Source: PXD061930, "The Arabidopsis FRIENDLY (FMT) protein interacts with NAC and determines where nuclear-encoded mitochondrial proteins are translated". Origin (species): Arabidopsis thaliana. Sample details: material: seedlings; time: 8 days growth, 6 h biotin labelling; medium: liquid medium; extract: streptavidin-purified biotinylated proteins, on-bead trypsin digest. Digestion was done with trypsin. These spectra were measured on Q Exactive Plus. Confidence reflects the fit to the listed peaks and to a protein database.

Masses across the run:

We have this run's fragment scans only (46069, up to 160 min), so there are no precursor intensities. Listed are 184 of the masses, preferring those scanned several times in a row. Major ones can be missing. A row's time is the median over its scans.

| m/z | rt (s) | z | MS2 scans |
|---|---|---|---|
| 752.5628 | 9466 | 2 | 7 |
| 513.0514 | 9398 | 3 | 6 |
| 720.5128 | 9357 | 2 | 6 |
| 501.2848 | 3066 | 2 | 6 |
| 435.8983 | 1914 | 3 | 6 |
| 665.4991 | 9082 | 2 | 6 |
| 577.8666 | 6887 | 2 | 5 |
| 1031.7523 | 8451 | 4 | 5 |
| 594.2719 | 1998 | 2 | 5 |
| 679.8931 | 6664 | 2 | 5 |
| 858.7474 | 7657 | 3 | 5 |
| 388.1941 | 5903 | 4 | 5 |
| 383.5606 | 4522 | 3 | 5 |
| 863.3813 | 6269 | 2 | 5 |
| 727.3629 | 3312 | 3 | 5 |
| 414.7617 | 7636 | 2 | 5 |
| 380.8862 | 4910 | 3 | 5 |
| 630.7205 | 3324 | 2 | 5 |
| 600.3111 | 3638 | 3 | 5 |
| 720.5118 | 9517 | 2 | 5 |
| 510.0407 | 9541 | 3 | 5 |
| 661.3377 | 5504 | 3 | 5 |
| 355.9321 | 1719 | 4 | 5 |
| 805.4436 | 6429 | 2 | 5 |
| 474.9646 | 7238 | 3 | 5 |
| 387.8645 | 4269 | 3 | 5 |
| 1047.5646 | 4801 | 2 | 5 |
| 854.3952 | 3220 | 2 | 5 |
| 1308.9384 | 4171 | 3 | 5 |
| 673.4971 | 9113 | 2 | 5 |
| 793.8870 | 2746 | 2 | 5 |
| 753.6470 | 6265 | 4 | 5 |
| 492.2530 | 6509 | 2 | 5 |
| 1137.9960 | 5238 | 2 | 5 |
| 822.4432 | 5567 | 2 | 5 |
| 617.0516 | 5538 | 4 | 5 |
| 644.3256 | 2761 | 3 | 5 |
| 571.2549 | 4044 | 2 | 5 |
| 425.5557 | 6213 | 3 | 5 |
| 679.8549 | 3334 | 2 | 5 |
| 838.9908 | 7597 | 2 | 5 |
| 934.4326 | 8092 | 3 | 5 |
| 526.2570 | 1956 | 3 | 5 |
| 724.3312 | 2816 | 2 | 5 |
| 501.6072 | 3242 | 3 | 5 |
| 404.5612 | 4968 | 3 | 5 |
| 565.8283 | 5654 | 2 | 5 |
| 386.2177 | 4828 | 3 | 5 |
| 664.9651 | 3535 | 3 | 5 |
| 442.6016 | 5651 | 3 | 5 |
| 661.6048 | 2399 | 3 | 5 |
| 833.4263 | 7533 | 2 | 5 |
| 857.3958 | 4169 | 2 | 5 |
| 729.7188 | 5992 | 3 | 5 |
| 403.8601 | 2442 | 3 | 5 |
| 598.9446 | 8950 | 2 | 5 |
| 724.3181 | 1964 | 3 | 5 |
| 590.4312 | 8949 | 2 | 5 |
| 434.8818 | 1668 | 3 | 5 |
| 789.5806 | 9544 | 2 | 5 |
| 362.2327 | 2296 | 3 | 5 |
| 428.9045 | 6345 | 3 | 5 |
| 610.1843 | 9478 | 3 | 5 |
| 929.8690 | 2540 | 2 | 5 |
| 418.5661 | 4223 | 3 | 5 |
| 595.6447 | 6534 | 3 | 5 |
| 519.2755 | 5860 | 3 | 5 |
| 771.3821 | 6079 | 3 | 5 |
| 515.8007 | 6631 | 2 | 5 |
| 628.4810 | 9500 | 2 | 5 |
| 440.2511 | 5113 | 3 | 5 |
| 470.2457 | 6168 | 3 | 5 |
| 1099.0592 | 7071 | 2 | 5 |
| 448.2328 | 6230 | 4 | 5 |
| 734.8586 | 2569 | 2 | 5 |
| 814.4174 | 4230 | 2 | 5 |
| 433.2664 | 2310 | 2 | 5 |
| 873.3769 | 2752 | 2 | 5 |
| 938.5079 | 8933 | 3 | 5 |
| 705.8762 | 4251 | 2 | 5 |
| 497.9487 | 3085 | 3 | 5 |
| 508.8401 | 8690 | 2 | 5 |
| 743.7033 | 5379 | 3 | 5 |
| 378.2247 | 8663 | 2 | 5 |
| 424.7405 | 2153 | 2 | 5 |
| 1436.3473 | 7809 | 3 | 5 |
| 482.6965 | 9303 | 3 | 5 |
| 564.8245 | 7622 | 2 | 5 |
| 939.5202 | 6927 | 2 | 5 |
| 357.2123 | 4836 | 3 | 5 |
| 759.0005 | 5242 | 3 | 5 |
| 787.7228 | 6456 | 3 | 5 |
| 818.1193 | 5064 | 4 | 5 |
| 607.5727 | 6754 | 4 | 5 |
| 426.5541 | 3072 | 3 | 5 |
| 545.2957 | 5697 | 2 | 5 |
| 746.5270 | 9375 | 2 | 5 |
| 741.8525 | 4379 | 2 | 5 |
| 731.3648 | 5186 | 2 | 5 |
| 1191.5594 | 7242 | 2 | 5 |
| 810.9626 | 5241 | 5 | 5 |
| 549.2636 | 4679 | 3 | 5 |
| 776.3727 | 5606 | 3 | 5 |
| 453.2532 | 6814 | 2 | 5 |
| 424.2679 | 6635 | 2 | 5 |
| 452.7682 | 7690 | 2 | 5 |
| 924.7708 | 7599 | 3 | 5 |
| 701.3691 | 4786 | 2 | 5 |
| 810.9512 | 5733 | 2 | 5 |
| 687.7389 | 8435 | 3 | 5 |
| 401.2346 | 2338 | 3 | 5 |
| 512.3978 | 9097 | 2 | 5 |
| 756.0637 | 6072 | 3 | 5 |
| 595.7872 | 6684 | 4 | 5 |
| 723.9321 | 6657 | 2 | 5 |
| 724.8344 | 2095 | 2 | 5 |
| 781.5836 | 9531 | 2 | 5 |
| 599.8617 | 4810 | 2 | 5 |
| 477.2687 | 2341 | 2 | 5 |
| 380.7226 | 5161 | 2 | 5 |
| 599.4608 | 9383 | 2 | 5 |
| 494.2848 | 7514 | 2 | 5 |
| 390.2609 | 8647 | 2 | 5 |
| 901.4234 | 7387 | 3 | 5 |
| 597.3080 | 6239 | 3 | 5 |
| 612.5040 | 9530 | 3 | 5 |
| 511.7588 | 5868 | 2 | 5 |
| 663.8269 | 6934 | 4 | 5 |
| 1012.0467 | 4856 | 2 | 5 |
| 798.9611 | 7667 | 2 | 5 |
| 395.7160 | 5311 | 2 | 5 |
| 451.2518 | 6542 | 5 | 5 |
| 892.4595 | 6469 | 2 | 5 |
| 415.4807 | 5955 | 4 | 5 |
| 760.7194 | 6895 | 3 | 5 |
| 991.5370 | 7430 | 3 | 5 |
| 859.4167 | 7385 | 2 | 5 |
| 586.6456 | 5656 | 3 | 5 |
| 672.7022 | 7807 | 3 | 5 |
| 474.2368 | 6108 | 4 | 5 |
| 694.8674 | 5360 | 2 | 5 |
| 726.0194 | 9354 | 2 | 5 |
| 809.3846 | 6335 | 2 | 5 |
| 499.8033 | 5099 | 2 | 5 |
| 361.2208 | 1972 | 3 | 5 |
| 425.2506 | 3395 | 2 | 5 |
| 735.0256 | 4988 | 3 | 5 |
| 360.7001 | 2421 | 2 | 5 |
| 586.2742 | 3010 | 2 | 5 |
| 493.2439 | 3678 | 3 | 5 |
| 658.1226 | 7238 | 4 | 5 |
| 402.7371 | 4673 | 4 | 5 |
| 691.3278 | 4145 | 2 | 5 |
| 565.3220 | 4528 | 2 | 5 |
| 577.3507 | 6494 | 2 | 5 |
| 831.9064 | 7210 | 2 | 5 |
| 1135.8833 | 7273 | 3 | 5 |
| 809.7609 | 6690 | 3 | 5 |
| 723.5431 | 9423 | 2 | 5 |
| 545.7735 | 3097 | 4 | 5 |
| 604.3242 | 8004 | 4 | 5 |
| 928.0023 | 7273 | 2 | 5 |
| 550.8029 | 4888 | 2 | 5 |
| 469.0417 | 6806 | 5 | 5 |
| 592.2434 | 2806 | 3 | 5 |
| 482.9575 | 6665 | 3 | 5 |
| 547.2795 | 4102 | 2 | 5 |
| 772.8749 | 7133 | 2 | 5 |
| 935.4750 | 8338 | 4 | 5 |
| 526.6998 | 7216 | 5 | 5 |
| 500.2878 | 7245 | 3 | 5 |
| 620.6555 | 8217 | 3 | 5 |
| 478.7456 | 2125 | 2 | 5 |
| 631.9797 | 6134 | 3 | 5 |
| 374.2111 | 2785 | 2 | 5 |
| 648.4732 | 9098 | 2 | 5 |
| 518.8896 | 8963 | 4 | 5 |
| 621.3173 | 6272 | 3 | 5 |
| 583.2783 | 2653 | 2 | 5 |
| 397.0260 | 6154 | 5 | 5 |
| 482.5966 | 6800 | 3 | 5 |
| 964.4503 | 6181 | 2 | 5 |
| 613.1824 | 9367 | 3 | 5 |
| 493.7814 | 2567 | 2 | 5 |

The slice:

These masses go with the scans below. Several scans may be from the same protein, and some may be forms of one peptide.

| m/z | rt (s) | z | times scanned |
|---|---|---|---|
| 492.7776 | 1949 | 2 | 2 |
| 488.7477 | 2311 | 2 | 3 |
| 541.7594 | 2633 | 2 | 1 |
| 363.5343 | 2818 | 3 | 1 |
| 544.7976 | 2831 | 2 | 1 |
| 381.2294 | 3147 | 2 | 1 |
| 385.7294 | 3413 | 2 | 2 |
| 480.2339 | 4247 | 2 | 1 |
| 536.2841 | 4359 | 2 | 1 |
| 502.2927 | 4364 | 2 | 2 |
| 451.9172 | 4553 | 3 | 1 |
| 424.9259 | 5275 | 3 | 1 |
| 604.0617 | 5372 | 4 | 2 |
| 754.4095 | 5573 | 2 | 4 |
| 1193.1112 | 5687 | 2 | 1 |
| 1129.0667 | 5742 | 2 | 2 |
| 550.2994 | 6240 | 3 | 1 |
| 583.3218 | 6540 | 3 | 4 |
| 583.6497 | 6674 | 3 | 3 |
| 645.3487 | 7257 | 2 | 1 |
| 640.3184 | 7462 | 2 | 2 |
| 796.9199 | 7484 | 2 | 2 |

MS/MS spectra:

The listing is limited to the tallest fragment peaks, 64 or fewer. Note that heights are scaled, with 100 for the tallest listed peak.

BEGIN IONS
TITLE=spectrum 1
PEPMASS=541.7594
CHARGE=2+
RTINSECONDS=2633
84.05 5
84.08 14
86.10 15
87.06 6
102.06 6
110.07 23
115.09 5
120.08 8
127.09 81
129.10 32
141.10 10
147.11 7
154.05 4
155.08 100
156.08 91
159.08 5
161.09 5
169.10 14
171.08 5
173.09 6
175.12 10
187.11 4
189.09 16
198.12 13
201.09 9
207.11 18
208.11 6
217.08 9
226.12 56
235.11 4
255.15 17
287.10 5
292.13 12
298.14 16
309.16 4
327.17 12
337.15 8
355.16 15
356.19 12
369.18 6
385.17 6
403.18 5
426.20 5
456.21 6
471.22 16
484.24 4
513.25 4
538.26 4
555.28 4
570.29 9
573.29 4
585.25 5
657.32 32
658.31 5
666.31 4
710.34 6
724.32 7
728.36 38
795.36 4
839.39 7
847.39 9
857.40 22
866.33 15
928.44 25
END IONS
Labelled peaks:
| m/z | ion |
|---|---|
| 156.08 | y1 |
| 255.15 | y2 |
| 356.19 | y3 |
| 471.22 | y4 |
| 570.29 | y5 |
| 657.32 | y6 |
| 728.36 | y7 |
| 857.40 | y8 |
| 928.44 | y9 |
| 513.25 | y10^2+ |
| 155.08 | b2 |
| 226.12 | b3 |
| 355.16 | b4 |
| 426.20 | b5 |
| 839.39 | y8-H2O |
| 208.11 | b3-H2O |
| 337.15 | b4-H2O |
| 127.09 | a2 |
| 198.12 | a3 |
| 327.17 | a4 |
| 141.10 | int PA-CO |
| 159.08 | int AS |
| 169.10 | int PA |
| 173.09 | int AE-CO |
| 187.11 | int SV |
| 189.09 | int DT-CO |
| 201.09 | int AE |
| 217.08 | int DT |
| 298.14 | int PAE |
| 369.18 | int PAEA |
| 403.18 | int SVDT |
| 456.21 | int PAEAS |
| 555.28 | int PAEASV |
| 84.05 | imm E-H2O |
| 102.06 | imm E |
| 110.07 | imm H |
What it could be: {"GPAEASVDTVH": "confident, 99%"}

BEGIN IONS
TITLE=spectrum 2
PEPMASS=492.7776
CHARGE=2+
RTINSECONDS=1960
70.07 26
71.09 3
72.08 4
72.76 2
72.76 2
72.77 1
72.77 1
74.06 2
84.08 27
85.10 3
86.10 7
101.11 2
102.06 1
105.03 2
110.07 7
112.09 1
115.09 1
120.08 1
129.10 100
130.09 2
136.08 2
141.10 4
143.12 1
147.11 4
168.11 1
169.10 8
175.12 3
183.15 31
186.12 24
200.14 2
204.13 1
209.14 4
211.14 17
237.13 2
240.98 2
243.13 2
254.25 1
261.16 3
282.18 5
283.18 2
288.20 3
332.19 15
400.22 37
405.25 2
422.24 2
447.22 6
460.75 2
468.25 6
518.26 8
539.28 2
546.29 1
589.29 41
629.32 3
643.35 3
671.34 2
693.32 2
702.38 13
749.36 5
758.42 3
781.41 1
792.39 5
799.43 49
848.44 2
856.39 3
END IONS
Labelled peaks:
| m/z | ion |
|---|---|
| 147.11 | y1 |
| 204.13 | y2 |
| 261.16 | y3 |
| 332.19 | y4 |
| 447.22 | y5 |
| 518.26 | y6 |
| 589.29 | y7 |
| 702.38 | y8 |
| 799.43 | y9 |
| 400.22 | y9^2+ |
| 186.12 | b2 |
| 283.18 | b3 |
| 129.10 | y1-H2O |
| 130.09 | y1-NH3 |
| 168.11 | b2-H2O |
| 169.10 | b2-NH3 |
| 183.15 | int PI-CO |
| 211.14 | int PI |
| 282.18 | int PIA |
| 468.25 | int PIAAD |
| 539.28 | int PIAADA |
| 70.07 | imm P |
| 84.08 | imm K-NH3 |
| 86.10 | imm L/I |
| 101.11 | imm K |
What it could be: {"GKPIAADAGGK": "confident, 99%"}

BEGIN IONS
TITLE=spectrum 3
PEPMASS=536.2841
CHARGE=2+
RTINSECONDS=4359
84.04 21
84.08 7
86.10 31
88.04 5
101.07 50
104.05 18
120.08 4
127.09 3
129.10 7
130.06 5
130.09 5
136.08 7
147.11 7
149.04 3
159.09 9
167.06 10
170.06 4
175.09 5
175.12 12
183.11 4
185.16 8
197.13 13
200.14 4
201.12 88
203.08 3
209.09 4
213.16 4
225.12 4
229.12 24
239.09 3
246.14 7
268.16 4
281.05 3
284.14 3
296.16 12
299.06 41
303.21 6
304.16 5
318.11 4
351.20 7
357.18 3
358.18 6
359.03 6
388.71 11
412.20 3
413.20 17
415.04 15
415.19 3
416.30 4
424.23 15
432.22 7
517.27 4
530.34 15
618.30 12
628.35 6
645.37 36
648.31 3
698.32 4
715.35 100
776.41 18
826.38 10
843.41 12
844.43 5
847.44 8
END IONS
Labelled peaks:
| m/z | ion |
|---|---|
| 147.11 | y1 |
| 303.21 | y2 |
| 416.30 | y3 |
| 530.34 | y4 |
| 645.37 | y5 |
| 776.41 | y6 |
| 388.71 | y6^2+ |
| 847.44 | y7 |
| 424.23 | y7^2+ |
| 225.12 | b2 |
| 296.16 | b3 |
| 129.10 | y1-H2O |
| 130.09 | y1-NH3 |
| 628.35 | y5-NH3 |
| 84.04 | a1 |
| 197.13 | a2 |
| 268.16 | a3 |
| 318.11 | int AMD |
| 84.08 | imm K-NH3 |
| 86.10 | imm L/I |
| 88.04 | imm D |
| 101.07 | imm Q |
| 104.05 | imm M |
What it could be: {"[Gln->pyro-Glu]-QLAMDNIRK": "confident, 99%"}
Apparently also in the isolation window: DIQPWQER, 2+, precursor 536.26. Ions: y1 175.12, b2 229.12, y2 304.16, b3 357.18, y3 432.22, y4 618.30, y5 715.35, y6 843.41

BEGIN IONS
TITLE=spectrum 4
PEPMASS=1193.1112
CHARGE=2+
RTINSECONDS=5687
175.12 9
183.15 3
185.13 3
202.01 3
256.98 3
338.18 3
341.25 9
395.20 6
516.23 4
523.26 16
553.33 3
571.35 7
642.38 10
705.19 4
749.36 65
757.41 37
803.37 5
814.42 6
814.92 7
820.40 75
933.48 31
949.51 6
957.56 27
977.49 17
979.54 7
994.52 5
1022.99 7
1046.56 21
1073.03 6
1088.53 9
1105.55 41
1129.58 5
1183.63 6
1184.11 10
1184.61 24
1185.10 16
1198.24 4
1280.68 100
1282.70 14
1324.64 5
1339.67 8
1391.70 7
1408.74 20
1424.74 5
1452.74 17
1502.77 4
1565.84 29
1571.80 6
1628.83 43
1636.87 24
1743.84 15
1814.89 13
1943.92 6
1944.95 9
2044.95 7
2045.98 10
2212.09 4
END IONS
Labelled peaks:
| m/z | ion |
|---|---|
| 175.12 | y1 |
| 338.18 | y2 |
| 395.20 | y3 |
| 523.26 | y4 |
| 749.36 | y6 |
| 820.40 | y7 |
| 933.48 | y8 |
| 1046.56 | y9 |
| 1183.63 | y10 |
| 1280.68 | y11 |
| 1408.74 | y12 |
| 1571.80 | y13 |
| 1628.83 | y14 |
| 814.92 | y14^2+ |
| 1743.84 | y15 |
| 1814.89 | y16 |
| 1943.92 | y17 |
| 2044.95 | y18 |
| 1022.99 | y18^2+ |
| 341.25 | b3 |
| 571.35 | b5 |
| 642.38 | b6 |
| 757.41 | b7 |
| 814.42 | b8 |
| 977.49 | b9 |
| 1105.55 | b10 |
| 1339.67 | b12 |
| 1452.74 | b13 |
| 1565.84 | b14 |
| 1636.87 | b15 |
| 803.37 | y7-NH3 |
| 1391.70 | y12-NH3 |
| 553.33 | b5-H2O |
| 1088.53 | b10-NH3 |
| 1424.74 | a13 |
| 1184.11 | precursor-H2O^2+ |
| 1184.61 | precursor-NH3^2+ |
| 185.13 | int IA |
What it could be: {"KLVTEADGYQPHLIAPEQGYR": "confident, 99%"}

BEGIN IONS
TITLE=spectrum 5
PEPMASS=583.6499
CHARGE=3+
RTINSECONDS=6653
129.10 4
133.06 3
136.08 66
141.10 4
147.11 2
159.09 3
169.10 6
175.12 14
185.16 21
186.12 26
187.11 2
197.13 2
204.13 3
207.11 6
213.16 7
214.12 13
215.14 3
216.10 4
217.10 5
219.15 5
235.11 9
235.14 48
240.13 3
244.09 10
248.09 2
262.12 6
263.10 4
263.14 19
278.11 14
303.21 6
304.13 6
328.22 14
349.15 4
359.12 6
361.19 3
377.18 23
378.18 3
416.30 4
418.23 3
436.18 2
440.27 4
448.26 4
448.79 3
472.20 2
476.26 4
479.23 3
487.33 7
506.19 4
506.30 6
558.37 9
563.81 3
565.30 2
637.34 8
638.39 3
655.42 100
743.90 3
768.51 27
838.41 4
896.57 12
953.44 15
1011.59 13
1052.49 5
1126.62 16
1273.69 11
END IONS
Labelled peaks:
| m/z | ion |
|---|---|
| 175.12 | y1 |
| 416.30 | y3 |
| 487.33 | y4 |
| 558.37 | y5 |
| 655.42 | y6 |
| 328.22 | y6^2+ |
| 768.51 | y7 |
| 896.57 | y8 |
| 448.79 | y8^2+ |
| 1011.59 | y9 |
| 506.30 | y9^2+ |
| 1126.62 | y10 |
| 563.81 | y10^2+ |
| 1273.69 | y11 |
| 637.34 | y11^2+ |
| 743.90 | y13^2+ |
| 263.14 | b2 |
| 377.18 | b3 |
| 440.27 | y8-NH3^2+ |
| 235.14 | a2 |
| 141.10 | int PA-CO |
| 169.10 | int PA |
| 186.12 | int NV-CO |
| 214.12 | int NV |
| 216.10 | int N[Deamidated]Q-CO |
| 235.11 | int FD-CO |
| 240.13 | int PAA |
| 244.09 | int N[Deamidated]Q |
| 263.10 | int FD |
| 278.11 | int YN |
| 359.12 | int DN[Deamidated]Q |
| 361.19 | int NVF |
| 472.20 | int DN[Deamidated]QL |
| 506.19 | int FDN[Deamidated]Q |
| 136.08 | imm Y |
What it could be: {"VYNVFDN[Deamidated]QLPAALKR": "confident, 99%"}

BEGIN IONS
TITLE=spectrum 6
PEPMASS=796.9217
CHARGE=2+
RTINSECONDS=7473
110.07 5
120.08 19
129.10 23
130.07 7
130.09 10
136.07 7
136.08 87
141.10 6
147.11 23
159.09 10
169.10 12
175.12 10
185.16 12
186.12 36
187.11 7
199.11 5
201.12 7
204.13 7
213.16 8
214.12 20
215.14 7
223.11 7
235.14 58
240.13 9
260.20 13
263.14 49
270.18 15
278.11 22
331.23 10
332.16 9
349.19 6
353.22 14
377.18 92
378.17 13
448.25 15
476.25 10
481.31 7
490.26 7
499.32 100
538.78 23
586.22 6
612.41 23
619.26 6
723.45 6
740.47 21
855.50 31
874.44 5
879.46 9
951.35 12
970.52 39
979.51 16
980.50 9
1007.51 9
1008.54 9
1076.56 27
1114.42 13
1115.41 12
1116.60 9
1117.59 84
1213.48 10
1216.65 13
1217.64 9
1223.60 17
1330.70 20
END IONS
Compared with scan 5, this peptide measures about 156.10 Da lighter. Shared peaks include that scan's b2 and b3. Moved by the same mass: that scan's y3 to 260.20 (y2 here), y4 to 331.23 (y3 here), y6 to 499.32 (y5 here), y7 to 612.41 (y6 here), y8 to 740.47 (y7 here).
Labelled peaks:
| m/z | ion |
|---|---|
| 147.11 | y1 |
| 260.20 | y2 |
| 331.23 | y3 |
| 499.32 | y5 |
| 612.41 | y6 |
| 740.47 | y7 |
| 855.50 | y8 |
| 970.52 | y9 |
| 1117.59 | y10 |
| 1216.65 | y11 |
| 1330.70 | y12 |
| 263.14 | b2 |
| 377.18 | b3 |
| 476.25 | b4 |
| 129.10 | y1-H2O |
| 130.09 | y1-NH3 |
| 723.45 | y7-NH3 |
| 235.14 | a2 |
| 349.19 | a3 |
| 448.25 | a4 |
| 141.10 | int PA-CO |
| 169.10 | int PA |
| 186.12 | int NV-CO |
| 214.12 | int NV |
| 240.13 | int PAA |
| 278.11 | int YN |
| 353.22 | int LPAA |
| 120.08 | imm F |
| 136.08 | imm Y |
What it could be: {"VYNVFDN[Deamidated]QLPAALK": "confident, 99%"}

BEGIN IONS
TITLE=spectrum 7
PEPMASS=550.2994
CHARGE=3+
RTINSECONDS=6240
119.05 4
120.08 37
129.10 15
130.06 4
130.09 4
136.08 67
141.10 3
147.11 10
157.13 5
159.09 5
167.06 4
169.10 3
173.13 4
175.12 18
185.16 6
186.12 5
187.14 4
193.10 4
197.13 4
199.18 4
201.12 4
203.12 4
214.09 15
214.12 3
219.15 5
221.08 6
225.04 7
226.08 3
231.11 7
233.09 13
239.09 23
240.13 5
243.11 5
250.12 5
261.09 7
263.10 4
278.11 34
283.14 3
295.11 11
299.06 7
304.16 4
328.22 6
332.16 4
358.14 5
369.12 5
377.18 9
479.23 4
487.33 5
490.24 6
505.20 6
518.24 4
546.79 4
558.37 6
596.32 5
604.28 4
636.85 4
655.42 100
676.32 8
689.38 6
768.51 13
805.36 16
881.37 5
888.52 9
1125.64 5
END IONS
Compared with scan 5, this peptide measures about 100.05 Da lighter. The peaks in common include that scan's y1, y4, y5, y6, y6^2+ and y7.
Labelled peaks:
| m/z | ion |
|---|---|
| 175.12 | y1 |
| 487.33 | y4 |
| 558.37 | y5 |
| 655.42 | y6 |
| 328.22 | y6^2+ |
| 768.51 | y7 |
| 1125.64 | y10 |
| 636.85 | y11^2+ |
| 278.11 | b2 |
| 377.18 | b3 |
| 881.37 | b7 |
| 261.09 | b2-NH3 |
| 250.12 | a2 |
| 141.10 | int PA-CO |
| 169.10 | int PA |
| 186.12 | int NV-CO |
| 214.12 | int NV |
| 240.13 | int PAA |
| 243.11 | int NQ |
| 263.10 | int FD |
| 358.14 | int DNQ |
| 505.20 | int FDNQ |
| 120.08 | imm F |
| 136.08 | imm Y |
What it could be: {"YNVFDNQLPAALKR": "confident, 99%"}

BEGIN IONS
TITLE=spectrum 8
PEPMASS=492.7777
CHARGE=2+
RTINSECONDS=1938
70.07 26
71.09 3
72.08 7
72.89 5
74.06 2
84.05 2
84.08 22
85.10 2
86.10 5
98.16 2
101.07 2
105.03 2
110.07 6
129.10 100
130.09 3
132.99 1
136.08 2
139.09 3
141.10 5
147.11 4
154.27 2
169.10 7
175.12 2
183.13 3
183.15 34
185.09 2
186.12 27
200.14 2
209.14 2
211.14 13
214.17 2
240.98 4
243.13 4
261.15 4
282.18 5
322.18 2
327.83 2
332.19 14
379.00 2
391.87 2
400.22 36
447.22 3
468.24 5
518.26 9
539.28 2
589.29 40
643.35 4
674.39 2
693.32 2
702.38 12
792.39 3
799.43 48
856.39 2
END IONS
The same precursor as scan 2 and at about the same time. Recurring here: scan 2's y3, y4, y5, y6, y7, y8, y9 and y9^2+.
Labelled peaks:
| m/z | ion |
|---|---|
| 147.11 | y1 |
| 261.15 | y3 |
| 332.19 | y4 |
| 447.22 | y5 |
| 518.26 | y6 |
| 589.29 | y7 |
| 702.38 | y8 |
| 799.43 | y9 |
| 400.22 | y9^2+ |
| 186.12 | b2 |
| 129.10 | y1-H2O |
| 130.09 | y1-NH3 |
| 169.10 | b2-NH3 |
| 183.15 | int PI-CO |
| 211.14 | int PI |
| 282.18 | int PIA |
| 468.24 | int PIAAD |
| 539.28 | int PIAADA |
| 70.07 | imm P |
| 84.08 | imm K-NH3 |
| 86.10 | imm L/I |
What it could be: {"GKPIAADAGGK": "confident, 99%"}

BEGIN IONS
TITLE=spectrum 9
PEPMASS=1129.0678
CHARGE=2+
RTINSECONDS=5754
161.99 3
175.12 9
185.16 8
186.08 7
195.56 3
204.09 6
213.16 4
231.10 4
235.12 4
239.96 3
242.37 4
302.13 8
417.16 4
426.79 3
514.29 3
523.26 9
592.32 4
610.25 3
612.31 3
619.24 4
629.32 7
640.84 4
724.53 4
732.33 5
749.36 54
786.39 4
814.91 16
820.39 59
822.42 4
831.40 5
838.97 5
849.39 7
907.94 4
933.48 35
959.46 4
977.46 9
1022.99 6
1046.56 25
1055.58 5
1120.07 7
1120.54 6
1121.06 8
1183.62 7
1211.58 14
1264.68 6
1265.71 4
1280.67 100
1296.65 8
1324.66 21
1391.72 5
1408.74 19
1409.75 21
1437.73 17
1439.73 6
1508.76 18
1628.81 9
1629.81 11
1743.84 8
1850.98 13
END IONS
Relative to scan 4, this peptide measures about 128.09 Da lighter. Recurring here: scan 4's y9, y10, y11, y12, y14, y14^2+, y15 and y18^2+. Shifted by that mass: that scan's b3 to 213.16 (b2 here), b6 to 514.29 (b5 here), b7 to 629.32 (b6 here), b9 to 849.39 (b8 here), b10 to 977.46 (b9 here).
Labelled peaks:
| m/z | ion |
|---|---|
| 175.12 | y1 |
| 523.26 | y4 |
| 749.36 | y6 |
| 820.39 | y7 |
| 933.48 | y8 |
| 1046.56 | y9 |
| 1183.62 | y10 |
| 592.32 | y10^2+ |
| 1280.67 | y11 |
| 640.84 | y11^2+ |
| 1408.74 | y12 |
| 786.39 | y13^2+ |
| 1628.81 | y14 |
| 814.91 | y14^2+ |
| 1743.84 | y15 |
| 907.94 | y16^2+ |
| 1022.99 | y18^2+ |
| 213.16 | b2 |
| 514.29 | b5 |
| 629.32 | b6 |
| 849.39 | b8 |
| 977.46 | b9 |
| 1211.58 | b11 |
| 1324.66 | b12 |
| 1437.73 | b13 |
| 1508.76 | b14 |
| 732.33 | y6-NH3 |
| 1391.72 | y12-NH3 |
| 831.40 | b8-H2O |
| 959.46 | b9-H2O |
| 185.16 | a2 |
| 1296.65 | a12 |
| 1120.07 | precursor-H2O^2+ |
| 1120.54 | precursor-NH3^2+ |
| 231.10 | int TE |
| 235.12 | int PH |
| 302.13 | int TEA |
| 1409.75 | y12 M+1 |
| 1629.81 | y14 M+1 |
What it could be: {"LVTEADGYQPHLIAPEQGYR": "confident, 99%"}

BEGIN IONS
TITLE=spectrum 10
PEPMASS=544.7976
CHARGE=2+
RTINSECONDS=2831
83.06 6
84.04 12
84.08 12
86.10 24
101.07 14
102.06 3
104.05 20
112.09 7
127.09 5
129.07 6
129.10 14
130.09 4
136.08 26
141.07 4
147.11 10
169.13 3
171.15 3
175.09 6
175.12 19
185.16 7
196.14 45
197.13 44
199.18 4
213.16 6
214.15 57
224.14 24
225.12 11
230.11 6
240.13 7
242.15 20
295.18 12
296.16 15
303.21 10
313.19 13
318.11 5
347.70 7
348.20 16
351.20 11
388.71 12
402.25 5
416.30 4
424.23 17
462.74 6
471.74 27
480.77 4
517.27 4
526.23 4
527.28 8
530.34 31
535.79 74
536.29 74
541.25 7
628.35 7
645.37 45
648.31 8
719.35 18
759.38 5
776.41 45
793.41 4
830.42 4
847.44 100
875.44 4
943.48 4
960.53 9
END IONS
Relative to scan 3, the neutral mass is about 17.03 Da heavier. Recurring here: scan 3's y2, y3, y4, y5, y6, y6^2+, y7 and y7^2+. Moved by the same mass: that scan's b2 to 242.15, b3 to 313.19.
Labelled peaks:
| m/z | ion |
|---|---|
| 147.11 | y1 |
| 303.21 | y2 |
| 416.30 | y3 |
| 530.34 | y4 |
| 645.37 | y5 |
| 776.41 | y6 |
| 388.71 | y6^2+ |
| 847.44 | y7 |
| 424.23 | y7^2+ |
| 960.53 | y8 |
| 480.77 | y8^2+ |
| 242.15 | b2 |
| 313.19 | b3 |
| 471.74 | b8^2+ |
| 129.10 | y1-H2O |
| 130.09 | y1-NH3 |
| 628.35 | y5-NH3 |
| 759.38 | y6-NH3 |
| 830.42 | y7-NH3 |
| 224.14 | b2-H2O |
| 225.12 | b2-NH3 |
| 295.18 | b3-H2O |
| 296.16 | b3-NH3 |
| 541.25 | b5-H2O |
| 462.74 | b8-H2O^2+ |
| 101.07 | a1 |
| 214.15 | a2 |
| 535.79 | precursor-H2O^2+ |
| 536.29 | precursor-NH3^2+ |
| 318.11 | int AMD |
| 84.04 | imm Q-NH3 |
| 84.08 | imm K-NH3 |
| 86.10 | imm L/I |
| 104.05 | imm M |
| 112.09 | imm R-NH3 |
What it could be: {"QLAMDNIRK": "confident, 99%"}

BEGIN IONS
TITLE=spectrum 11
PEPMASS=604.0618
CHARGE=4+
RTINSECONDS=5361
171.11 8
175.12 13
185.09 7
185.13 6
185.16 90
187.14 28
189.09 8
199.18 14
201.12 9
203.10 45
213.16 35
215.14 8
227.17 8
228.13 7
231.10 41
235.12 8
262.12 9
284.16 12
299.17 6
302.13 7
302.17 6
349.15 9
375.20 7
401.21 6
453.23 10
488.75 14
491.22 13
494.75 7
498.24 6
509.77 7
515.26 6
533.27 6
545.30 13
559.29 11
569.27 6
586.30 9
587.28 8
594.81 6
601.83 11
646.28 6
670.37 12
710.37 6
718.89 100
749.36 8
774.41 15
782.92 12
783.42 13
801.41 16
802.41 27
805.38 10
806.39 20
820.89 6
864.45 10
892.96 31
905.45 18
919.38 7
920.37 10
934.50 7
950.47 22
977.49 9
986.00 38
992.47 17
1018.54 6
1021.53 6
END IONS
Compared with scan 9, this peptide measures about 156.10 Da heavier. Recurring here: that scan's b2 and y1. Moved by the same mass, divided by the ion's charge: scan 9's y6 to 905.45 (y7 here), y10^2+ to 670.37 (y11^2+ here), y11^2+ to 718.89 (y12^2+ here), y13^2+ to 864.45 (y14^2+ here), y14^2+ to 892.96 (y15^2+ here).
Labelled peaks:
| m/z | ion |
|---|---|
| 175.12 | y1 |
| 905.45 | y7 |
| 453.23 | y7^2+ |
| 488.75 | y8^2+ |
| 545.30 | y9^2+ |
| 601.83 | y10^2+ |
| 670.37 | y11^2+ |
| 718.89 | y12^2+ |
| 782.92 | y13^2+ |
| 864.45 | y14^2+ |
| 892.96 | y15^2+ |
| 950.47 | y16^2+ |
| 986.00 | y17^2+ |
| 213.16 | b2 |
| 774.41 | y13-NH3^2+ |
| 977.49 | y17-NH3^2+ |
| 710.37 | b13-H2O^2+ |
| 185.16 | a2 |
| 185.13 | int IA |
| 199.18 | int LI-CO |
| 201.12 | int VT |
| 203.10 | int TE-CO |
| 227.17 | int LI |
| 231.10 | int TE |
| 235.12 | int PH |
| 302.13 | int TEA |
| 349.15 | int GYQ |
| 783.42 | y13^2+ M+1 |
What it could be: {"LVTEADGYQPHLIAPEQGYRR": "confident, 99%"}

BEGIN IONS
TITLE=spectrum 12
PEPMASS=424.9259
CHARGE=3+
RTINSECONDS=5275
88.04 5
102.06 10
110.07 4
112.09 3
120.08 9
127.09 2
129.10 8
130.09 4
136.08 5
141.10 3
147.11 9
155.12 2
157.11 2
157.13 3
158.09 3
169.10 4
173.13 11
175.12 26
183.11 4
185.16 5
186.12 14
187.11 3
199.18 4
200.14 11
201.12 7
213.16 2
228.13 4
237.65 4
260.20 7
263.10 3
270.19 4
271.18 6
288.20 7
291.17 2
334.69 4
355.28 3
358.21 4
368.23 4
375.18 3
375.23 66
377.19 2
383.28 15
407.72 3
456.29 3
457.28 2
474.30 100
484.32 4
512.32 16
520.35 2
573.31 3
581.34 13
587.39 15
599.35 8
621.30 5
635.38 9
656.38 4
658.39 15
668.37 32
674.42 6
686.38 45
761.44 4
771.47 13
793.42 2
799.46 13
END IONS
Labelled peaks:
| m/z | ion |
|---|---|
| 175.12 | y1 |
| 288.20 | y2 |
| 375.23 | y3 |
| 474.30 | y4 |
| 237.65 | y4^2+ |
| 587.39 | y5 |
| 674.42 | y6 |
| 761.44 | y7 |
| 270.19 | b2 |
| 383.28 | b3 |
| 512.32 | b4 |
| 599.35 | b5 |
| 686.38 | b6 |
| 799.46 | b7 |
| 157.11 | y1-H2O |
| 158.09 | y1-NH3 |
| 271.18 | y2-NH3 |
| 358.21 | y3-NH3 |
| 456.29 | y4-H2O |
| 457.28 | y4-NH3 |
| 127.09 | b2-NH3^2+ |
| 581.34 | b5-H2O |
| 291.17 | b5-H2O^2+ |
| 668.37 | b6-H2O |
| 334.69 | b6-H2O^2+ |
| 355.28 | a3 |
| 484.32 | a4 |
| 658.39 | a6 |
| 771.47 | a7 |
| 169.10 | int VS-H2O |
| 173.13 | int SI-CO |
| 183.11 | int SI-H2O |
| 185.16 | int IV-CO |
| 187.11 | int VS |
| 201.12 | int SI |
| 213.16 | int IV |
| 102.06 | imm E |
| 112.09 | imm R-NH3 |
What it could be: {"RLIESSIVSIR": "confident, 99%"}

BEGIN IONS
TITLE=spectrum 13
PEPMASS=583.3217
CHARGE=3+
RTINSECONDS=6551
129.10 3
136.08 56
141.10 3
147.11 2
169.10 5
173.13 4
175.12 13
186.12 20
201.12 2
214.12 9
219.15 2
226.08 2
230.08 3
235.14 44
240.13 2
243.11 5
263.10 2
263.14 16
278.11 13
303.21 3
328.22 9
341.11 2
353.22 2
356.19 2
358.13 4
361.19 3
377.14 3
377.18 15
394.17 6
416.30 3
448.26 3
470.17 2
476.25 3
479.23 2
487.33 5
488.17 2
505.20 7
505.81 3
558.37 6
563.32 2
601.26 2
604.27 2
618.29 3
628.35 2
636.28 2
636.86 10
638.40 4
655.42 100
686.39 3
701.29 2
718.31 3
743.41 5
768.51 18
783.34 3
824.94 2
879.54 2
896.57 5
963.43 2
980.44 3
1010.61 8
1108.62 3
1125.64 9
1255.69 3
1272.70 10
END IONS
Against scan 5, this peptide measures about 0.98 Da lighter. The peaks in common include scan 5's y1, y3, y4, y5, y6, y6^2+, y7 and y8. Moved by the same mass, divided by the ion's charge: scan 5's y9 to 1010.61, y9^2+ to 505.81, y10 to 1125.64, y10^2+ to 563.32, y11 to 1272.70.
Labelled peaks:
| m/z | ion |
|---|---|
| 175.12 | y1 |
| 303.21 | y2 |
| 416.30 | y3 |
| 487.33 | y4 |
| 558.37 | y5 |
| 655.42 | y6 |
| 328.22 | y6^2+ |
| 768.51 | y7 |
| 896.57 | y8 |
| 1010.61 | y9 |
| 505.81 | y9^2+ |
| 1125.64 | y10 |
| 563.32 | y10^2+ |
| 1272.70 | y11 |
| 636.86 | y11^2+ |
| 686.39 | y12^2+ |
| 743.41 | y13^2+ |
| 824.94 | y14^2+ |
| 263.14 | b2 |
| 377.18 | b3 |
| 476.25 | b4 |
| 980.44 | b8 |
| 638.40 | y6-NH3 |
| 879.54 | y8-NH3 |
| 1108.62 | y10-NH3 |
| 1255.69 | y11-NH3 |
| 628.35 | y11-NH3^2+ |
| 963.43 | b8-NH3 |
| 235.14 | a2 |
| 448.26 | a4 |
| 141.10 | int PA-CO |
| 169.10 | int PA |
| 186.12 | int NV-CO |
| 214.12 | int NV |
| 230.08 | int DN |
| 240.13 | int PAA |
| 243.11 | int NQ |
| 263.10 | int FD |
| 278.11 | int YN |
| 353.22 | int LPAA |
| 356.19 | int NQL |
| 358.13 | int DNQ |
| 361.19 | int NVF |
| 377.14 | int FDN |
| 505.20 | int FDNQ |
| 136.08 | imm Y |
What it could be: {"VYNVFDNQLPAALKR": "confident, 99%"}

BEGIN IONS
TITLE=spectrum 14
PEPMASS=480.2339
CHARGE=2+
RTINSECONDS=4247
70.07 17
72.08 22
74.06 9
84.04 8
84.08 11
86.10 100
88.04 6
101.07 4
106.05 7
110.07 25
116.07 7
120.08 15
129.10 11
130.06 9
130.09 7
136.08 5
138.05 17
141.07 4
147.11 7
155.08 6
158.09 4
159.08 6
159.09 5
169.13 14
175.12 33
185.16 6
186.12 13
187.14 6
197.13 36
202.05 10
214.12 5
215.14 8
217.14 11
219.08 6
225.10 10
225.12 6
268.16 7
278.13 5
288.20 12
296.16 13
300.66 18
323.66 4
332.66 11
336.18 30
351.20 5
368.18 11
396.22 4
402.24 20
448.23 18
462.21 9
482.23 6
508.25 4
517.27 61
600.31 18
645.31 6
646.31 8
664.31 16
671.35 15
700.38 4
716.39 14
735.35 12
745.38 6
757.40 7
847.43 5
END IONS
Compared with scan 3, this peptide measures about 112.10 Da lighter. The peaks in common include scan 3's b2 and b3. Shifted by that mass, divided by the ion's charge: that scan's y6 to 664.31 (y5 here), y6^2+ to 332.66 (y5^2+ here), y7 to 735.35 (y6 here), y7^2+ to 368.18 (y6^2+ here).
Labelled peaks:
| m/z | ion |
|---|---|
| 175.12 | y1 |
| 288.20 | y2 |
| 402.24 | y3 |
| 517.27 | y4 |
| 664.31 | y5 |
| 332.66 | y5^2+ |
| 735.35 | y6 |
| 368.18 | y6^2+ |
| 225.12 | b2 |
| 296.16 | b3 |
| 158.09 | y1-NH3 |
| 600.31 | y5-CH4SO |
| 300.66 | y5-CH4SO^2+ |
| 671.35 | y6-CH4SO |
| 336.18 | y6-CH4SO^2+ |
| 84.04 | a1 |
| 197.13 | a2 |
| 268.16 | a3 |
| 448.23 | precursor-CH4SO^2+ |
| 219.08 | int AM[Oxidation] |
| 86.10 | imm L/I |
| 88.04 | imm D |
| 101.07 | imm Q |
What it could be: {"[Gln->pyro-Glu]-QLAM[Oxidation]DNIR": "confident, 99%"}

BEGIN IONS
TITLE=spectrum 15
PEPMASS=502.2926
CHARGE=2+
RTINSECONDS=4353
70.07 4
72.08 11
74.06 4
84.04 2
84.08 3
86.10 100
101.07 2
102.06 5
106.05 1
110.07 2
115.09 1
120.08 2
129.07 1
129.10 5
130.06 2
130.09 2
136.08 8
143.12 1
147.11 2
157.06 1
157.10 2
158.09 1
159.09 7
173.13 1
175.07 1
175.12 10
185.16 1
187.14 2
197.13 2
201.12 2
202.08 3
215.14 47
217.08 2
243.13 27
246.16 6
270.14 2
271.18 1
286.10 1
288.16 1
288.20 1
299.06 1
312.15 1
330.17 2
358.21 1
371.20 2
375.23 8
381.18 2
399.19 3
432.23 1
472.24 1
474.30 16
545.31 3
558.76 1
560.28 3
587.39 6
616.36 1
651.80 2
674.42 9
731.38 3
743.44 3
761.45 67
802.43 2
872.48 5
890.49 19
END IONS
Against scan 12, this peptide measures about 269.19 Da lighter. Shared peaks include scan 12's y1, y2, y3, y4, y5, y6 and y7. Moved by the same mass: that scan's b4 to 243.13 (b2 here), b5 to 330.17 (b3 here).
Labelled peaks:
| m/z | ion |
|---|---|
| 175.12 | y1 |
| 288.20 | y2 |
| 375.23 | y3 |
| 474.30 | y4 |
| 587.39 | y5 |
| 674.42 | y6 |
| 761.45 | y7 |
| 890.49 | y8 |
| 243.13 | b2 |
| 330.17 | b3 |
| 158.09 | y1-NH3 |
| 271.18 | y2-NH3 |
| 358.21 | y3-NH3 |
| 743.44 | y7-H2O |
| 872.48 | y8-H2O |
| 312.15 | b3-H2O |
| 399.19 | b4-H2O |
| 215.14 | a2 |
| 157.06 | int SS-H2O |
| 173.13 | int SI-CO |
| 175.07 | int SS |
| 201.12 | int SI |
| 217.08 | int ES |
| 270.14 | int SSI-H2O |
| 288.16 | int SSI |
| 72.08 | imm V |
| 84.04 | imm E-H2O |
| 86.10 | imm L/I |
| 102.06 | imm E |
What it could be: {"IESSIVSIR": "confident, 99%"}

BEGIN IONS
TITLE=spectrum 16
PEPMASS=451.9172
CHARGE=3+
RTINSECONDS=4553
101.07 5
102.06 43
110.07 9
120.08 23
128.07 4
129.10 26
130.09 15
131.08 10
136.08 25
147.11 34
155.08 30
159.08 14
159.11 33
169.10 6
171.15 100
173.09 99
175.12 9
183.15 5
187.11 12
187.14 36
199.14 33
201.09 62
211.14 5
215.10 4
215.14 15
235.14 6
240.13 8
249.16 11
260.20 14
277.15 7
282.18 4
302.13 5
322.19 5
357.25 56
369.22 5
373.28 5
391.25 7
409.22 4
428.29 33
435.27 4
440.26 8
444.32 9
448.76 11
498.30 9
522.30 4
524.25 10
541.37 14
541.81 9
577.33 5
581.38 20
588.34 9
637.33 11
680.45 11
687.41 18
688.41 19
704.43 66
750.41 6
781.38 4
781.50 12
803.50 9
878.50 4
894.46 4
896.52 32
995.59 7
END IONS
Labelled peaks:
| m/z | ion |
|---|---|
| 147.11 | y1 |
| 260.20 | y2 |
| 373.28 | y3 |
| 187.14 | y3^2+ |
| 444.32 | y4 |
| 581.38 | y5 |
| 680.45 | y6 |
| 391.25 | y7^2+ |
| 896.52 | y8 |
| 448.76 | y8^2+ |
| 995.59 | y9 |
| 498.30 | y9^2+ |
| 541.81 | y10^2+ |
| 577.33 | y11^2+ |
| 201.09 | b2 |
| 129.10 | y1-H2O |
| 130.09 | y1-NH3 |
| 878.50 | y8-H2O |
| 173.09 | a2 |
| 302.13 | int SVD |
| 322.19 | int HAI |
| 409.22 | int TVHA |
| 435.27 | int HAIL |
| 102.06 | imm E |
| 110.07 | imm H |
What it could be: {"AEASVDTVHAILK": "confident, 99%"}

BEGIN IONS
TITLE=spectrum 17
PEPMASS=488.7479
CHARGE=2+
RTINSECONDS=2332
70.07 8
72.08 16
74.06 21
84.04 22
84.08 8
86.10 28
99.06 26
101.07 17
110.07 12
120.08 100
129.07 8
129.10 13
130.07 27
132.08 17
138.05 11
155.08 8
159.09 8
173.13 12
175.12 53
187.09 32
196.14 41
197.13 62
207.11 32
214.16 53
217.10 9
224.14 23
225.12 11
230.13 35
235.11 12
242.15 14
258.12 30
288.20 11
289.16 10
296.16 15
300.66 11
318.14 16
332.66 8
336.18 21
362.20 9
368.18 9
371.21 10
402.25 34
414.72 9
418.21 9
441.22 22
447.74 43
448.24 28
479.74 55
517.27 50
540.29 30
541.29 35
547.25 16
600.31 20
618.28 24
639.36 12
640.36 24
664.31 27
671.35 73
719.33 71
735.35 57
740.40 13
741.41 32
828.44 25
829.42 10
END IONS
Relative to scan 14, the neutral mass is about 17.03 Da heavier. The peaks in common include that scan's y1, y2, y3, y4, y5, y5^2+, y6 and y6^2+. Moved by the same mass: that scan's b2 to 242.15.
Labelled peaks:
| m/z | ion |
|---|---|
| 175.12 | y1 |
| 288.20 | y2 |
| 402.25 | y3 |
| 517.27 | y4 |
| 664.31 | y5 |
| 332.66 | y5^2+ |
| 735.35 | y6 |
| 368.18 | y6^2+ |
| 242.15 | b2 |
| 600.31 | y5-CH4SO |
| 300.66 | y5-CH4SO^2+ |
| 336.18 | y6-CH4SO^2+ |
| 224.14 | b2-H2O |
| 225.12 | b2-NH3 |
| 296.16 | b3-NH3 |
| 101.07 | a1 |
| 214.16 | a2 |
| 479.74 | precursor-H2O^2+ |
| 84.04 | imm Q-NH3 |
| 86.10 | imm L/I |
What it could be: {"QLAM[Oxidation]DNIR": "confident, 99%"}
Apparently also in the isolation window: FSTVVHER, 2+, precursor 487.76. Ions: b2 235.11, y3 441.22, y4 540.29, y5 639.36, b6 671.35

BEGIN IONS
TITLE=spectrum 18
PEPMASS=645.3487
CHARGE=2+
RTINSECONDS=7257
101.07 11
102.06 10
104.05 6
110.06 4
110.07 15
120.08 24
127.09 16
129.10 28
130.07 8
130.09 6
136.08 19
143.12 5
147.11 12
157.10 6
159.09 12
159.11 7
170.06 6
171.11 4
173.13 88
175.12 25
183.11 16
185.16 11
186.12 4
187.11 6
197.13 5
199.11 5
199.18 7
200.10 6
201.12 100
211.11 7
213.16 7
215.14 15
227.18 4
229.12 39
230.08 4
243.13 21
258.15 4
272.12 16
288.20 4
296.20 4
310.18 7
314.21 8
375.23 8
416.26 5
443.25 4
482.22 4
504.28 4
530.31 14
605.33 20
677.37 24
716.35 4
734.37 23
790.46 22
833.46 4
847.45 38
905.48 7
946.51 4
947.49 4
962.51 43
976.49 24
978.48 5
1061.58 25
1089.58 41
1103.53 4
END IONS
Labelled peaks:
| m/z | ion |
|---|---|
| 175.12 | y1 |
| 375.23 | y3 |
| 504.28 | y4 |
| 605.33 | y5 |
| 734.37 | y6 |
| 847.45 | y7 |
| 976.49 | y8 |
| 1089.58 | y9 |
| 201.12 | b2 |
| 314.21 | b3 |
| 443.25 | b4 |
| 716.35 | y6-H2O |
| 183.11 | b2-H2O |
| 296.20 | b3-H2O |
| 173.13 | a2 |
| 185.16 | int VL-CO |
| 213.16 | int VL |
| 215.14 | int LE-CO |
| 243.13 | int LE |
| 102.06 | imm E |
What it could be: {"TVLELETELSR": "confident, 99%"}

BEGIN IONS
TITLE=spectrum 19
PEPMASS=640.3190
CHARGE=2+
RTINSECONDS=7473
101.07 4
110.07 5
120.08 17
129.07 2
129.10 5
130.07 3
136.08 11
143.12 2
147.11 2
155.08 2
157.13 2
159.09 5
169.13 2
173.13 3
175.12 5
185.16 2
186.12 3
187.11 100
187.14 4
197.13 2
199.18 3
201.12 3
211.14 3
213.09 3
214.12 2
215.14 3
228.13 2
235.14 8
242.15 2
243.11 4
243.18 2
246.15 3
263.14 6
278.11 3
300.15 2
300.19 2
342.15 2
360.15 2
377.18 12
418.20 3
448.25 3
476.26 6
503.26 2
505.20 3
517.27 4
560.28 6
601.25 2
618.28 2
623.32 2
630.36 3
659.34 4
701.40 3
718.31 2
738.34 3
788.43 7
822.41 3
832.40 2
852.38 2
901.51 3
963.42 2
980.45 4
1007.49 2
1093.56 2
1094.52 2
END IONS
Compared with scan 13, the neutral mass is about 468.32 Da lighter. Shared peaks include that scan's b2, b3, b4 and b8. Shifted by that mass: scan 13's y6 to 187.11 (y2 here), y7 to 300.19 (y3 here).
Labelled peaks:
| m/z | ion |
|---|---|
| 187.11 | y2 |
| 300.19 | y3 |
| 263.14 | b2 |
| 377.18 | b3 |
| 476.26 | b4 |
| 623.32 | b5 |
| 738.34 | b6 |
| 852.38 | b7 |
| 980.45 | b8 |
| 360.15 | b3-NH3 |
| 963.42 | b8-NH3 |
| 235.14 | a2 |
| 448.25 | a4 |
| 186.12 | int NV-CO |
| 211.14 | int LP |
| 214.12 | int NV |
| 242.15 | int QL |
| 243.11 | int NQ |
| 278.11 | int YN |
| 505.20 | int FDNQ |
| 101.07 | imm Q |
| 120.08 | imm F |
| 136.08 | imm Y |
What it could be: {"VYNVFDNQLPA": "confident, 99%"}

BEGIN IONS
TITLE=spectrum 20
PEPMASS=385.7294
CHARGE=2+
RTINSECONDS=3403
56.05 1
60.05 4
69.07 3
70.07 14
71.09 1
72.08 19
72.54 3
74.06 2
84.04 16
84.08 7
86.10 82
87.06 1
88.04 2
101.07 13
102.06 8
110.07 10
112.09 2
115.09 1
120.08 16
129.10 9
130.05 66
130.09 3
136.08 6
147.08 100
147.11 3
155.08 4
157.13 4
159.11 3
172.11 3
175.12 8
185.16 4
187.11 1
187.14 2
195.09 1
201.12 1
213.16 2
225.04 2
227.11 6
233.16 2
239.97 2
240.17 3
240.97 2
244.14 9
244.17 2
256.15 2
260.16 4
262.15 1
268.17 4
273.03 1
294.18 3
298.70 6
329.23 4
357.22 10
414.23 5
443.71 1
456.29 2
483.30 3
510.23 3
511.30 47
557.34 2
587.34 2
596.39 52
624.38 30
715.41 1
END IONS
Labelled peaks:
| m/z | ion |
|---|---|
| 147.08 | y1 |
| 260.16 | y2 |
| 414.23 | y4 |
| 244.14 | b2 |
| 357.22 | b3 |
| 511.30 | b5 |
| 256.15 | b5^2+ |
| 624.38 | b6 |
| 130.05 | y1-NH3 |
| 227.11 | b2-NH3 |
| 60.05 | a1 |
| 329.23 | a3 |
| 483.30 | a5 |
| 596.39 | a6 |
| 155.08 | int PG |
| 268.17 | int IPG |
| 70.07 | imm P |
| 84.04 | imm Q-NH3 |
| 86.10 | imm L/I |
| 101.07 | imm Q |
| 112.09 | imm R-NH3 |
What it could be: {"SRIPGIQ": "possible, 55%", "SRIPGLQ": "unlikely, 15%"}
The sequence fits with Ile and with Leu.

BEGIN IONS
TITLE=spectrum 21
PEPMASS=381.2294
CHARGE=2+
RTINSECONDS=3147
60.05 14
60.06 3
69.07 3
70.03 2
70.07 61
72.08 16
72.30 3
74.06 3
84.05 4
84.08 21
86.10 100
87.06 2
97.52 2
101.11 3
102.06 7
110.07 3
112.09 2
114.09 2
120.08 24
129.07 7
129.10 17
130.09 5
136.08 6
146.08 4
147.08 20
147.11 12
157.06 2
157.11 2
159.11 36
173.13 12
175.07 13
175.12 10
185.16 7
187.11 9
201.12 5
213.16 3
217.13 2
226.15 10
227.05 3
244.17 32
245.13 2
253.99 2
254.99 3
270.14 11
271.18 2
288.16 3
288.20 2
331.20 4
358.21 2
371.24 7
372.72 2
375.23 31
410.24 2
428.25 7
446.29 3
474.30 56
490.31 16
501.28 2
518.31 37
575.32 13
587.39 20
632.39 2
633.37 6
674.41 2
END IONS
Against scan 15, this peptide measures about 242.13 Da lighter. The peaks in common include scan 15's y1, y2, y3, y4, y5 and y6.
Labelled peaks:
| m/z | ion |
|---|---|
| 175.12 | y1 |
| 288.20 | y2 |
| 375.23 | y3 |
| 474.30 | y4 |
| 587.39 | y5 |
| 674.41 | y6 |
| 175.07 | b2 |
| 157.11 | y1-H2O |
| 271.18 | y2-NH3 |
| 358.21 | y3-NH3 |
| 157.06 | b2-H2O |
| 270.14 | b3-H2O |
| 60.05 | a1 |
| 147.08 | a2 |
| 159.11 | int VS-CO |
| 173.13 | int SI-CO |
| 185.16 | int IV-CO |
| 187.11 | int VS |
| 201.12 | int SI |
| 213.16 | int IV |
| 72.08 | imm V |
| 86.10 | imm L/I |
| 112.09 | imm R-NH3 |
What it could be: {"SSIVSIR": "confident, 99%"}

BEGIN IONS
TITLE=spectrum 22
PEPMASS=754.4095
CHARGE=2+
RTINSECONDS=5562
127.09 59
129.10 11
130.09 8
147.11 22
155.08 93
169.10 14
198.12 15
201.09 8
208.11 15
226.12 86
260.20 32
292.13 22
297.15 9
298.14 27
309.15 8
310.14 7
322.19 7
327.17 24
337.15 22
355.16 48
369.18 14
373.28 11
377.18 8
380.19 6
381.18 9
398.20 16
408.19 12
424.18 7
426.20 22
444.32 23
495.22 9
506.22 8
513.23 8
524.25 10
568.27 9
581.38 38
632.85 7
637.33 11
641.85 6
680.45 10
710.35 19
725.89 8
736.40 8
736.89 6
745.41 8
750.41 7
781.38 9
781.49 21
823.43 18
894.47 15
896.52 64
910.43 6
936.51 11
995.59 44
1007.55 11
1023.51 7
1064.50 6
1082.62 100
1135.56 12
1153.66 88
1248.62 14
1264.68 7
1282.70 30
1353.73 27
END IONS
Relative to scan 16, the neutral mass is about 154.07 Da heavier. Recurring here: scan 16's y1, y2, y3, y4, y5, y6, y8 and y9. Moved by the same mass: scan 16's b2 to 355.16 (b4 here).
Labelled peaks:
| m/z | ion |
|---|---|
| 147.11 | y1 |
| 260.20 | y2 |
| 373.28 | y3 |
| 444.32 | y4 |
| 581.38 | y5 |
| 680.45 | y6 |
| 781.49 | y7 |
| 896.52 | y8 |
| 995.59 | y9 |
| 1082.62 | y10 |
| 1153.66 | y11 |
| 1282.70 | y12 |
| 641.85 | y12^2+ |
| 1353.73 | y13 |
| 725.89 | y14^2+ |
| 155.08 | b2 |
| 226.12 | b3 |
| 355.16 | b4 |
| 426.20 | b5 |
| 513.23 | b6 |
| 1064.50 | b11 |
| 568.27 | b12^2+ |
| 1248.62 | b13 |
| 129.10 | y1-H2O |
| 130.09 | y1-NH3 |
| 1264.68 | y12-H2O |
| 632.85 | y12-H2O^2+ |
| 208.11 | b3-H2O |
| 337.15 | b4-H2O |
| 408.19 | b5-H2O |
| 495.22 | b6-H2O |
| 127.09 | a2 |
| 198.12 | a3 |
| 327.17 | a4 |
| 398.20 | a5 |
| 745.41 | precursor-H2O^2+ |
| 169.10 | int PA |
| 201.09 | int AE |
| 298.14 | int PAE |
| 322.19 | int HAI |
| 369.18 | int PAEA |
What it could be: {"GPAEASVDTVHAILK": "confident, 99%"}

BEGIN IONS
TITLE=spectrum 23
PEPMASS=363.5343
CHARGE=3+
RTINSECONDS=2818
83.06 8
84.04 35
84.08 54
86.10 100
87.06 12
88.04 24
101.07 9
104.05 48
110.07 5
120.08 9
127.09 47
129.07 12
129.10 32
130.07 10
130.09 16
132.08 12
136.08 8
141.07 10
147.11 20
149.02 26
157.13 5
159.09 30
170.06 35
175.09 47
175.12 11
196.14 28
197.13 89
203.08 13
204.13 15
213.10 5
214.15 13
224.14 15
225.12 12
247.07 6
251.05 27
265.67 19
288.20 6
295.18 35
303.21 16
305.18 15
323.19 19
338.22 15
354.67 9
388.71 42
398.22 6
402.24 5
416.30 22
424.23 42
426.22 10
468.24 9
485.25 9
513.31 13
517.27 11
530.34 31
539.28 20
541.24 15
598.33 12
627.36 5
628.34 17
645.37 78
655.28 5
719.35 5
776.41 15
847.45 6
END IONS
Same neutral mass as scan 10, in a different charge state and at about the same time. Recurring here: scan 10's y2, y3, y4, y5, y6, y6^2+, y7 and y7^2+.
Labelled peaks:
| m/z | ion |
|---|---|
| 147.11 | y1 |
| 303.21 | y2 |
| 416.30 | y3 |
| 530.34 | y4 |
| 265.67 | y4^2+ |
| 645.37 | y5 |
| 323.19 | y5^2+ |
| 776.41 | y6 |
| 388.71 | y6^2+ |
| 847.45 | y7 |
| 424.23 | y7^2+ |
| 129.10 | y1-H2O |
| 130.09 | y1-NH3 |
| 513.31 | y4-NH3 |
| 627.36 | y5-H2O |
| 628.34 | y5-NH3 |
| 224.14 | b2-H2O |
| 225.12 | b2-NH3 |
| 295.18 | b3-H2O |
| 426.22 | b4-H2O |
| 541.24 | b5-H2O |
| 655.28 | b6-H2O |
| 101.07 | a1 |
| 214.15 | a2 |
| 175.09 | int AM-CO |
| 203.08 | int AM |
| 247.07 | int MD |
| 84.04 | imm Q-NH3 |
| 84.08 | imm K-NH3 |
| 86.10 | imm L/I |
| 87.06 | imm N |
| 88.04 | imm D |
| 104.05 | imm M |
What it could be: {"QLAMDNIRK": "confident, 99%"}

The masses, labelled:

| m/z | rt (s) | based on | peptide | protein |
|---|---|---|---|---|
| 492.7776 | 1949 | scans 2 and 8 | GKPIAADAGGK | DRP1A |
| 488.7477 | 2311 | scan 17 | QLAM[Oxidation]DNIR | DRP1A |
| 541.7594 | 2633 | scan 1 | GPAEASVDTVH | DRP1A |
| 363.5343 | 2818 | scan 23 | QLAMDNIRK | DRP1A |
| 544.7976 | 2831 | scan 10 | QLAMDNIRK | DRP1A |
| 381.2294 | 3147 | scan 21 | SSIVSIR | DRP1A (or a close relative) |
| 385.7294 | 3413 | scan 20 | SRIPGIQ (uncertain) | DRP1A (or a close relative), if the peptide is right |
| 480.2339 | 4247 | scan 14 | [Gln->pyro-Glu]-QLAM[Oxidation]DNIR | DRP1A |
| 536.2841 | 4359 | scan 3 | [Gln->pyro-Glu]-QLAMDNIRK | DRP1A |
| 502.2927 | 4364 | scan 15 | IESSIVSIR | DRP1A |
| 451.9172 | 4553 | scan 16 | AEASVDTVHAILK | DRP1A |
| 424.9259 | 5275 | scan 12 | RLIESSIVSIR | DRP1A |
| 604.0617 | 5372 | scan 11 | LVTEADGYQPHLIAPEQGYRR | DRP1A |
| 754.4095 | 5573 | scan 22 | GPAEASVDTVHAILK | DRP1A |
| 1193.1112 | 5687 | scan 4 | KLVTEADGYQPHLIAPEQGYR | DRP1A |
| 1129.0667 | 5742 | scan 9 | LVTEADGYQPHLIAPEQGYR | DRP1A |
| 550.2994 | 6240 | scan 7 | YNVFDNQLPAALKR | DRP1A |
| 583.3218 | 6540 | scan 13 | VYNVFDNQLPAALKR | DRP1A |
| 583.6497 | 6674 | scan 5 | VYNVFDN[Deamidated]QLPAALKR | DRP1A |
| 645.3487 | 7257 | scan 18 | TVLELETELSR | DRP1A |
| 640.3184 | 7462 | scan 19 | VYNVFDNQLPA | DRP1A |
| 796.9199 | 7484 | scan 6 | VYNVFDN[Deamidated]QLPAALK | DRP1A |

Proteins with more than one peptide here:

- Scans 1, 2, 3, 4, 5, 6, 7, 8, 9, 10, 11, 12, 13, 14, 15, 16, 17, 18, 19, 21, 22 and 23: 17 peptides of Phragmoplastin DRP1A (DRP1A, P42697). These scans cover residues 309-319, 321-331, 360-374 and 380-434 of its 610 residues. 1 of the peptides could also come from a close relative. Scan 20 may belong here too.